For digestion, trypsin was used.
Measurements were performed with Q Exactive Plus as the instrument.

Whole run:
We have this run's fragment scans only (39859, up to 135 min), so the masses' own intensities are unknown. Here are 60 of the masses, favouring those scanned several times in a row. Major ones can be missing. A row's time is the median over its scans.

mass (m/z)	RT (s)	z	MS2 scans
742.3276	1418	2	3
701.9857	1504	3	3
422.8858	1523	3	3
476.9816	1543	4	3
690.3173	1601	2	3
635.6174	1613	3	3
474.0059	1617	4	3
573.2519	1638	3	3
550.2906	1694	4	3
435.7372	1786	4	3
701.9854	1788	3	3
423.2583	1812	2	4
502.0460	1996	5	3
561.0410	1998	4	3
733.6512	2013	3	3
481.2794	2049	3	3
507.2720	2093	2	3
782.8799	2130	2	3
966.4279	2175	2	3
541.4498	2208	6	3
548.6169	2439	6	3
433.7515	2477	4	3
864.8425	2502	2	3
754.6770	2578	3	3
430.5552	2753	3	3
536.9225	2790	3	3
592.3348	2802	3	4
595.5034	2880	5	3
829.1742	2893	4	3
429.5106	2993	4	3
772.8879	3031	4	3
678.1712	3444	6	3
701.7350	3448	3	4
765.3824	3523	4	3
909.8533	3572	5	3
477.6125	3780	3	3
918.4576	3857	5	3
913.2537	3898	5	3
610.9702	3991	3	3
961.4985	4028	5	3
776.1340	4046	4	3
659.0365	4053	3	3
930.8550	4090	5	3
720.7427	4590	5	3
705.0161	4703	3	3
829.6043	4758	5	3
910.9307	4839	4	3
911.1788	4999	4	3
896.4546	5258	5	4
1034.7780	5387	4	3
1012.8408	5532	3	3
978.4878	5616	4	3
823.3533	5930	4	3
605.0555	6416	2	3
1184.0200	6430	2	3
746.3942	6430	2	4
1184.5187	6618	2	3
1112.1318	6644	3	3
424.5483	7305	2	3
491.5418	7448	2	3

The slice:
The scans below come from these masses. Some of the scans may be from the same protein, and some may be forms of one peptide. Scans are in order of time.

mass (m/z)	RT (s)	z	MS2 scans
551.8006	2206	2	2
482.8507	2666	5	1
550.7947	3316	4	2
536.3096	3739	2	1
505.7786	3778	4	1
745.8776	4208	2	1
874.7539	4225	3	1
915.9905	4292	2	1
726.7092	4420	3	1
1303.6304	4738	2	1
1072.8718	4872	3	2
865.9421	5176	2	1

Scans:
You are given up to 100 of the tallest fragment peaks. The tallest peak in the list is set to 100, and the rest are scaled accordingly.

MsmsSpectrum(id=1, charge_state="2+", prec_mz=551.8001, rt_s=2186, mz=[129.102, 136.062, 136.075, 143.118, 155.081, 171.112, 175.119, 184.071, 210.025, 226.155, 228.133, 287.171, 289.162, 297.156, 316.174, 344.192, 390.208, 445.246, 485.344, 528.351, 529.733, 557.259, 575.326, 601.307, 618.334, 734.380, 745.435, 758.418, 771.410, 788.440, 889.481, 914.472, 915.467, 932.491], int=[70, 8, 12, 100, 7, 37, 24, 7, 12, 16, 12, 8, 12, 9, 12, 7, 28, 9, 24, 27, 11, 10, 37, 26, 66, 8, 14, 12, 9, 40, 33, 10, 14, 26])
Suggested sequence: GIGSGLGK(+43.01)TGGR
Probability correct: 90%
Peak labels: 143.118: a2 | 618.334: y6 | 788.440: y8 | 171.112: b2 | 390.208: y4 | 601.307: y6-NH3 | 932.491: y10 | 175.119: y1 | 915.467: y10-NH3 | 228.133: b3 | 289.162: y3 | 914.472: y10-H2O | 771.410: y8-NH3 | 297.156: b4-H2O

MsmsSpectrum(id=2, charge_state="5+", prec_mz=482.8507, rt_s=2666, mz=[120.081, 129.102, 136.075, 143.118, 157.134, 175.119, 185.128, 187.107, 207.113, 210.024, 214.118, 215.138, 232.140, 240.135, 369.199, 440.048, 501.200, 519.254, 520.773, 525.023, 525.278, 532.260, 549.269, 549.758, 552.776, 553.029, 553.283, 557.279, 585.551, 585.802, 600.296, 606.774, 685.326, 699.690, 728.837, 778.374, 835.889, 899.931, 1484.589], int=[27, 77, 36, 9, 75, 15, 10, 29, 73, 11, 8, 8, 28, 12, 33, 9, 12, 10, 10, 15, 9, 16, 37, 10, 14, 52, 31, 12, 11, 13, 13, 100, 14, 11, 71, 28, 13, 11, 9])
Suggested sequence: ALEKGIKDVSFDRSGFQYHGR
Probability correct: 99%
Peak labels: 157.134: a2 | 728.837: y12^2 | 136.075: immonium Y | 369.199: y3 | 187.107: int. VS | 232.140: y2 | 778.374: y13^2 | 120.081: immonium F | 532.260: y4 | 175.119: y1 | 685.326: y11^2 | 835.889: y14^2 | 600.296: y15^3 | 899.931: y15^2 | 699.690: y18^3 | 519.254: y13^3 | 185.128: b2

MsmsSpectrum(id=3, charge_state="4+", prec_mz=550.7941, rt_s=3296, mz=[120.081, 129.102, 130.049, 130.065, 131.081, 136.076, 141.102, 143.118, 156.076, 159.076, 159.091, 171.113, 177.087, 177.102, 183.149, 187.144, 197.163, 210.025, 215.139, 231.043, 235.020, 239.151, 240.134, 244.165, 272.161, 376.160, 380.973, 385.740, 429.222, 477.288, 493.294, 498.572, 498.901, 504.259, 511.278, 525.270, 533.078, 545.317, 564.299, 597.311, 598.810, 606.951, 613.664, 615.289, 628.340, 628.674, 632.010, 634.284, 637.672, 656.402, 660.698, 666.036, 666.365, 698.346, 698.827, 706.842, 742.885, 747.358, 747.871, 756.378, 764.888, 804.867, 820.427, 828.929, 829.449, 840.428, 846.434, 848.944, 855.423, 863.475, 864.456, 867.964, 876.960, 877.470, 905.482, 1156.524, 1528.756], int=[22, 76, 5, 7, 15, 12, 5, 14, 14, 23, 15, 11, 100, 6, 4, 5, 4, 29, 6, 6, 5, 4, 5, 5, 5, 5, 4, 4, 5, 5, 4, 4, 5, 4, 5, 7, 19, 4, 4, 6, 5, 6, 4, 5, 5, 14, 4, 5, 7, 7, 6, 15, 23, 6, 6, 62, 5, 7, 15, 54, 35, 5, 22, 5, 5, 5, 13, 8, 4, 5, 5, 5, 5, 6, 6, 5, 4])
Suggested sequence: KQQGHRQWFTDVKITGISA
Probability correct: 99%
Peak labels: 177.087: y2 | 706.842: b11^2 | 756.378: b12^2 | 159.076: y2-H2O | 120.081: b2-H2O^2 | 820.427: b13^2 | 747.871: b12-NH3^2 | 159.091: immonium W | 143.118: int. GI-CO | 846.434: b7-NH3 | 171.113: int. GI | 525.270: b8^2 | 637.672: b16^3 | 877.470: b14^2 M+1 | 215.139: int. IT | 272.161: y3-H2O | 876.960: b14^2 | 867.964: b14-H2O^2 | 598.810: b9^2 | 863.475: b7 | 240.134: b2-NH3 | 187.144: int. IT-CO | 239.151: b2-H2O | 385.740: y8-H2O^2

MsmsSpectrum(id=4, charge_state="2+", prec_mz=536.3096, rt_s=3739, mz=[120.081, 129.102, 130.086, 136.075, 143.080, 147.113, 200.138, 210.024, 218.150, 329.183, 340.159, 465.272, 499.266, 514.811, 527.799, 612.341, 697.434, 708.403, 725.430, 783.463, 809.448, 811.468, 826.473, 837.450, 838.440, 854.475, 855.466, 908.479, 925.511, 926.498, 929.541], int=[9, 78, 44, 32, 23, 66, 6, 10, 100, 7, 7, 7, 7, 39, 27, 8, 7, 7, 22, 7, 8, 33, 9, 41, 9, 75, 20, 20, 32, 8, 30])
Suggested sequence: (+43.01)-VAERLLEAK
Probability correct: 90%
Peak labels: 218.150: y2 | 129.102: y1-H2O | 854.475: b7 | 147.113: y1 | 130.086: y1-NH3 | 837.450: b7-NH3 | 925.511: b8 | 929.541: y8 | 527.799: parent-NH3^2 | 143.080: b1 | 725.430: b6 | 908.479: b8-NH3 | 826.473: a7 | 612.341: b5 | 329.183: y3-H2O | 697.434: a6 | 708.403: b6-NH3 | 465.272: y8^2 | 499.266: b4 | 200.138: y2-H2O

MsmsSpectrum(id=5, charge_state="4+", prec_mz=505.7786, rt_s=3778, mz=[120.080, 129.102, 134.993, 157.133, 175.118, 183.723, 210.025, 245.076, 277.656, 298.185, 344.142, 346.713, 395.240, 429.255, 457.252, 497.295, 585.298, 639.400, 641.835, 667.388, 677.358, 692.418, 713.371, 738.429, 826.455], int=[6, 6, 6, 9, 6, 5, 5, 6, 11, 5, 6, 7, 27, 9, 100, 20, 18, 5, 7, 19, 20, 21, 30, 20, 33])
Suggested sequence: (+43.01)-RGSLPIALDEVITDGHKR
Probability correct: 75%
Peak labels: 457.252: b4 | 826.455: y7 | 713.371: y6 | 738.429: b7 | 497.295: y4 | 677.358: y12^2 | 667.388: b6 | 585.298: y10^2 | 277.656: b5^2 | 429.255: a4 | 641.835: y11^2 | 175.118: y1 | 245.076: int. DE | 344.142: int. DEV

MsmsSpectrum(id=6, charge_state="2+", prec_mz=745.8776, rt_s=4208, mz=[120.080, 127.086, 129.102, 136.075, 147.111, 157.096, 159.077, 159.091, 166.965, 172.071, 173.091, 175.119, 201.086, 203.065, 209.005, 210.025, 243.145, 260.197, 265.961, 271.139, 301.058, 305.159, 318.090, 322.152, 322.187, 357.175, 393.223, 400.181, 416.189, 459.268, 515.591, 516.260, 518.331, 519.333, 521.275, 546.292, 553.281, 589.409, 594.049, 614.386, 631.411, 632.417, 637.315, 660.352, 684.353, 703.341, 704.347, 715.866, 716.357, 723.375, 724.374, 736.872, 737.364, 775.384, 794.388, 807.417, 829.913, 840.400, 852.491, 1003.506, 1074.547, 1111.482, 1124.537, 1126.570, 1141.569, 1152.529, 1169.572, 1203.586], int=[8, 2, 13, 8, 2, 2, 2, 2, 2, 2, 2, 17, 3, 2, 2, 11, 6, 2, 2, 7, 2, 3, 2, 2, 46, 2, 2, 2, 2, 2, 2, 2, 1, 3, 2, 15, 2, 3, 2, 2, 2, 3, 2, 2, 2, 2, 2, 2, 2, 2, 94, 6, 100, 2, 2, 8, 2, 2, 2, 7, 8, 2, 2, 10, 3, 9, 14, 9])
Suggested sequence: (+43.01)-AGVEAGRGLWEFR
Probability correct: 90%
Peak labels: 737.364: parent-NH3^2 | 322.187: y2 | 175.119: y1 | 546.292: y9^2 | 1169.572: b11 | 129.102: int. GV-CO | 1152.529: b11-NH3 | 1203.586: y10-NH3 | 120.080: immonium F | 807.417: y6 | 1074.547: y9-NH3 | 1003.506: y8-NH3 | 271.139: b3 | 243.145: a3 | 736.872: parent-H2O^2 | 305.159: y2-NH3 | 201.086: int. EA | 637.315: y4 | 157.096: int. GV | 159.091: immonium W | 400.181: b4 | 172.071: b2 | 684.353: b7 | 660.352: y11^2 | 357.175: int. GVEA | 173.091: int. EA-CO

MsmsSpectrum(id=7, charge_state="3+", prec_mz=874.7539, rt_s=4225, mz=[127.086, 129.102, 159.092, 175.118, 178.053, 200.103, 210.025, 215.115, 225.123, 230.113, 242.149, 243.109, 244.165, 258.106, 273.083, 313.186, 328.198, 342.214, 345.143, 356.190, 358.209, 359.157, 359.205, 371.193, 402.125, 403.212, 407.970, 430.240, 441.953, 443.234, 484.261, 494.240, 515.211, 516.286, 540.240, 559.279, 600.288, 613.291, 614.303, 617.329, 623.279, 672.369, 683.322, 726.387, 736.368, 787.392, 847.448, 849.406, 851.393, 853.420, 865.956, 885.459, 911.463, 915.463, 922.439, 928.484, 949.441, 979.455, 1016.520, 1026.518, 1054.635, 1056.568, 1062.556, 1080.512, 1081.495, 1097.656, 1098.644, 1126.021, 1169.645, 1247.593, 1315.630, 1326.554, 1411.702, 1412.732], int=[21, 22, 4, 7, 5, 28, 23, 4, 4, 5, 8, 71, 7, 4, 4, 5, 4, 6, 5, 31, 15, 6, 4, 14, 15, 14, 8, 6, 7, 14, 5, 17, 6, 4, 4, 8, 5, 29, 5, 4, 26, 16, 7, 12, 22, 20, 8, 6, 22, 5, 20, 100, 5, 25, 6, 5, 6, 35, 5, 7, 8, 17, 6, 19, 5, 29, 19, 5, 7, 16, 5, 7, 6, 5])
Suggested sequence: (+43.01)-AQLQEIAQTKAADMTGADIEAM(+15.99)TR
Probability correct: 90%
Peak labels: 243.109: b2 | 979.455: y9 | 356.190: b3 | 613.291: b5 | 623.279: y5 | 851.393: y7 | 736.368: y6 | 787.392: y7-CH4SO | 1080.512: y10 | 494.240: y4 | 672.369: y6-CH4SO | 358.209: int. QTK | 371.193: int. LQE | 726.387: b6 | 175.118: y1 | 1026.518: b9 | 1326.554: y12 | 1411.702: b13 | 922.439: y8 | 430.240: y4-CH4SO | 849.406: y16^2 | 313.186: int. IAQ | 853.420: parent-CH4SO^3 | 230.113: int. TGA | 345.143: int. TGAD | 328.198: a3 | 258.106: int. AAD | 359.205: y3-CH4SO | 215.115: a2

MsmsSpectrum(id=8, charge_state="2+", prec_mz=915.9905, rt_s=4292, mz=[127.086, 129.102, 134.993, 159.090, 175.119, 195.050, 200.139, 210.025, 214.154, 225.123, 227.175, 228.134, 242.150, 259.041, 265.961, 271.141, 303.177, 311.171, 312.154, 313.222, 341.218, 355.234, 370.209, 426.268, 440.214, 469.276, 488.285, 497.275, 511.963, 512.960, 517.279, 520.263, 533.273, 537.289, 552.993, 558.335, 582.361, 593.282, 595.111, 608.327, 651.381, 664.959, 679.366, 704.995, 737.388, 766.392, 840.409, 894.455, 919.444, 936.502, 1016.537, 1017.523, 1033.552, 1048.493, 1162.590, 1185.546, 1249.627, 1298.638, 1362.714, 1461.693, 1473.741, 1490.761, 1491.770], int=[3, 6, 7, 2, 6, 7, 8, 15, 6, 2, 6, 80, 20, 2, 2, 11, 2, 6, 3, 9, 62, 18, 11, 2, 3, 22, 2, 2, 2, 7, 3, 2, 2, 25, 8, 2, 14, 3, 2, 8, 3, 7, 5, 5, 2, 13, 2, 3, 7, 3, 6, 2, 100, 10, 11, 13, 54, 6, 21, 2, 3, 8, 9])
Suggested sequence: (+43.01)-ALLQISEPGLSAAPHQR
Probability correct: 90%
Peak labels: 1033.552: y10 | 228.134: b2 | 341.218: b3 | 1249.627: y12 | 537.289: y4 | 469.276: b4 | 1362.714: y13 | 242.150: int. LQ | 355.234: int. LLQ | 582.361: b5 | 766.392: y7 | 1162.590: y11 | 313.222: a3 | 1491.770: y14 M+1 | 1490.761: y14 | 200.139: a2 | 608.327: y5 | 175.119: y1 | 227.175: int. LL | 214.154: int. LQ-CO | 679.366: y6 | 936.502: y9 | 1473.741: y14-NH3 | 517.279: y10^2 | 651.381: b6-H2O | 303.177: y2 | 520.263: y4-NH3 | 497.275: int. PGLSAA

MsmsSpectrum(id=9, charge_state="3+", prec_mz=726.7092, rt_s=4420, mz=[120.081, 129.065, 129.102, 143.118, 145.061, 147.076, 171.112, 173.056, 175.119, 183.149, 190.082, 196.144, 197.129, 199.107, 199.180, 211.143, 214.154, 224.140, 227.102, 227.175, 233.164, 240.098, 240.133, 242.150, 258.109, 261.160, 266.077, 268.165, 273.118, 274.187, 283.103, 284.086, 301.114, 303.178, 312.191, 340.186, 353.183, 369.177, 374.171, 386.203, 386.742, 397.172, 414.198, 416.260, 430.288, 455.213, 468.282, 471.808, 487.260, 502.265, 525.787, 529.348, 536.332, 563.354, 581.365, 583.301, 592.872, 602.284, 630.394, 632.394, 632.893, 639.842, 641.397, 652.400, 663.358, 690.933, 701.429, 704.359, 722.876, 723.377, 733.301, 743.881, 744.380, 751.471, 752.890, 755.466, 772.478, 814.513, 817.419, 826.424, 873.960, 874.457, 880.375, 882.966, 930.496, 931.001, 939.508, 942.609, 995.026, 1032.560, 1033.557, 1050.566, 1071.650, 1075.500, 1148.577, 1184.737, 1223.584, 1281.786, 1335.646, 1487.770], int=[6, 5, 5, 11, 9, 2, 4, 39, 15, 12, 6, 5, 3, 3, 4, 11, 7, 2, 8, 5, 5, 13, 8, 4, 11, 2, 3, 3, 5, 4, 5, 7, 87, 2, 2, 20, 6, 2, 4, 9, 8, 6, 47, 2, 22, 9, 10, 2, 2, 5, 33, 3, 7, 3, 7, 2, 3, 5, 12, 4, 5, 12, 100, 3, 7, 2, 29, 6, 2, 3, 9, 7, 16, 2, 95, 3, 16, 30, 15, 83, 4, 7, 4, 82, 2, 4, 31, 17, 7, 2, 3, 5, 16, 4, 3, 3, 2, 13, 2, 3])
Suggested sequence: (+43.01)-EQIIFPEIDYDKVDRVR
Probability correct: 90%
Peak labels: 752.890: y12^2 | 301.114: b2 | 826.424: y13^2 | 882.966: y14^2 | 414.198: b3 | 173.056: b1 | 525.787: y8^2 | 939.508: y15^2 | 430.288: y3 | 340.186: int. PEI | 772.478: y6 | 744.380: y12-NH3^2 | 175.119: y1 | 639.842: y10^2 | 733.301: int. PEIDYD | 145.061: a1 | 386.203: a3 | 455.213: int. PEID | 227.102: int. PE | 386.742: y6^2 | 284.086: b2-NH3 | 874.457: y14-NH3^2 | 995.026: y16-NH3^2 | 214.154: int. QI-CO | 743.881: y12-H2O^2 | 120.081: immonium F | 397.172: b3-NH3 | 704.359: y11^2 | 273.118: a2 | 1050.566: y8 | 233.164: int. IF-CO | 283.103: b2-H2O | 227.175: int. II | 374.171: int. FPE | 199.180: int. II-CO | 873.960: y14-H2O^2 | 242.150: int. QI | 931.001: y15-NH3^2 | 274.187: y2 | 1148.577: y9-NH3 | 199.107: int. PE-CO | 1032.560: y8-H2O | 261.160: int. IF | 583.301: y9^2 | 930.496: y15-H2O^2

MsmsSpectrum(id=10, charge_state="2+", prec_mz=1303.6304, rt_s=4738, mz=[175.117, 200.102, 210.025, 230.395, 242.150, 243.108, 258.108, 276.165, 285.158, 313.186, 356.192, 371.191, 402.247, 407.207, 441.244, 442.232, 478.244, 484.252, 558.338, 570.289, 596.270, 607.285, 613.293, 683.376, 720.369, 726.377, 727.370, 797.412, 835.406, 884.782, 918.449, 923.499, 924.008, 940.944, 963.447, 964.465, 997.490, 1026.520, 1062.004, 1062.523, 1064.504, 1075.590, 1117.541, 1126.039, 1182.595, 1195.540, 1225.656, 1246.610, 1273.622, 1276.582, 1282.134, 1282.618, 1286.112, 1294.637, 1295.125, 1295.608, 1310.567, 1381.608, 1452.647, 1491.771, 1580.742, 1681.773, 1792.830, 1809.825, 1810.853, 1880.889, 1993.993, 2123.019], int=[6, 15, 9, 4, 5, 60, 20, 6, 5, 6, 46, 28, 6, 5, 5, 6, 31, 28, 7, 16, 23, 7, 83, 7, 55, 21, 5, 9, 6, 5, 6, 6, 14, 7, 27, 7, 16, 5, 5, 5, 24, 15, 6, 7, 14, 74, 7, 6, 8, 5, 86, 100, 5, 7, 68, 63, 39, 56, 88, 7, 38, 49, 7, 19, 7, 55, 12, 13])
Compared with scan 7, this peptide measures about 15.99 Da lighter. Recurring here: that scan's b2, b3, b5, b6, b9 and y1. Shifted by that mass: that scan's y4 to 478.244, y5 to 607.285, y6 to 720.369, y7 to 835.406, y9 to 963.447.
Suggested sequence: (+43.01)-AQLQEIAQTKAADMTGADIEAMTR
Probability correct: 85%
Peak labels: 1452.647: y14 | 613.293: b5 | 1195.540: y11 | 1295.125: parent-NH3^2 | 243.108: b2 | 1381.608: y13 | 1880.889: y18 | 720.369: y6 | 1681.773: y16 | 356.192: b3 | 1310.567: y12 | 1580.742: y15 | 478.244: y4 | 484.252: b4 | 371.191: int. LQE | 963.447: y9 | 1064.504: y10 | 596.270: b5-NH3 | 726.377: b6 | 258.108: int. QE | 1809.825: y17 | 997.490: y19^2 | 200.102: int. AQ | 1182.595: y22^2 | 2123.019: y20 | 1993.993: y19 | 797.412: b7 | 1792.830: y17-NH3 | 607.285: y5 | 1225.656: b11 | 1126.039: y21^2 | 940.944: y18^2 | 1294.637: parent-H2O^2 | 1246.610: y23^2 | 1117.541: y21-NH3^2 | 835.406: y7 | 442.232: int. QEIA | 313.186: int. IAQ | 175.117: y1 | 276.165: y2 | 1026.520: b9 | 1062.004: y20^2 | 407.207: y3 | 242.150: int. QL

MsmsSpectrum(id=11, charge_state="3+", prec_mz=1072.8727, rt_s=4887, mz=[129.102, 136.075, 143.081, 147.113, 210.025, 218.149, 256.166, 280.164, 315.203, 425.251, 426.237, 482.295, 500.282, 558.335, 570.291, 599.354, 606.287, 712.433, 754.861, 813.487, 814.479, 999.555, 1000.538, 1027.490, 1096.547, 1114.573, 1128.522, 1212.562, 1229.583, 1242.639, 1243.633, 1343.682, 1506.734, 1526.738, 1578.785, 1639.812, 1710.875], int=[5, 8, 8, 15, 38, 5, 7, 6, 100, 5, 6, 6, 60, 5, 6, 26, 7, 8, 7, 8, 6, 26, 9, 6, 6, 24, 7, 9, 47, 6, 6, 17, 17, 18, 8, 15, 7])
Suggested sequence: (+43.01)-VLENAEGDRTTPSIIAYTQDGETLVGQPAK
Probability correct: 85%
Peak labels: 315.203: y3 | 500.282: y5 | 1229.583: b11 | 599.354: y6 | 999.555: y10 | 1114.573: y11 | 1526.738: b14 | 1343.682: y13 | 1506.734: y14 | 147.113: y1 | 1639.812: b15 | 1212.562: b11-NH3 | 136.075: immonium Y | 143.081: b1 | 813.487: y8 | 712.433: y7 | 754.861: b14-H2O^2 | 1128.522: b10 | 606.287: b11-H2O^2 | 256.166: b2 | 1710.875: b16 | 426.237: y4-NH3 | 1243.633: y12 M+1 | 1096.547: y11-H2O | 1242.639: y12 | 482.295: int. PSIIA | 570.291: b5 | 1027.490: b9 | 129.102: y1-H2O | 425.251: y4-H2O | 218.149: y2

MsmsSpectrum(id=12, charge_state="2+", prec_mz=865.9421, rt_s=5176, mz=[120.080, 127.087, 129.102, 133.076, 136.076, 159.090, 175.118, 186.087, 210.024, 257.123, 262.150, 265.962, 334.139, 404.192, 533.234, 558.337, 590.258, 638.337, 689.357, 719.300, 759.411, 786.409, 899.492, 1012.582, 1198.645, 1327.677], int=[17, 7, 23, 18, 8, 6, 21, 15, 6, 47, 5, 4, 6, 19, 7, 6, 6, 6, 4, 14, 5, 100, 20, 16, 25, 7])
Suggested sequence: (+43.01)-AAAFEGELIPASQIDR
Probability correct: 90%
Peak labels: 786.409: y7 | 257.123: b3 | 1198.645: y11 | 175.118: y1 | 899.492: y8 | 404.192: b4 | 120.080: immonium F | 1012.582: y9 | 186.087: b2 | 719.300: b7 | 533.234: b5 | 1327.677: y12 | 334.139: int. FEG | 590.258: b6 | 689.357: y6

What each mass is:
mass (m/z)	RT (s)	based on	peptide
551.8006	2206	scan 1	GIGSGLGK(+43.01)TGGR
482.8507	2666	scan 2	ALEKGIKDVSFDRSGFQYHGR
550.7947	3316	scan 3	KQQGHRQWFTDVKITGISA
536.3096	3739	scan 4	(+43.01)-VAERLLEAK
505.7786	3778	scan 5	(+43.01)-RGSLPIALDEVITDGHKR (uncertain)
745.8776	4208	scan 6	(+43.01)-AGVEAGRGLWEFR
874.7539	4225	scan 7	(+43.01)-AQLQEIAQTKAADMTGADIEAM(+15.99)TR
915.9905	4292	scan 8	(+43.01)-ALLQISEPGLSAAPHQR
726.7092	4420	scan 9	(+43.01)-EQIIFPEIDYDKVDRVR
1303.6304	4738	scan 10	(+43.01)-AQLQEIAQTKAADMTGADIEAMTR
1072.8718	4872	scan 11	(+43.01)-VLENAEGDRTTPSIIAYTQDGETLVGQPAK
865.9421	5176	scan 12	(+43.01)-AAAFEGELIPASQIDR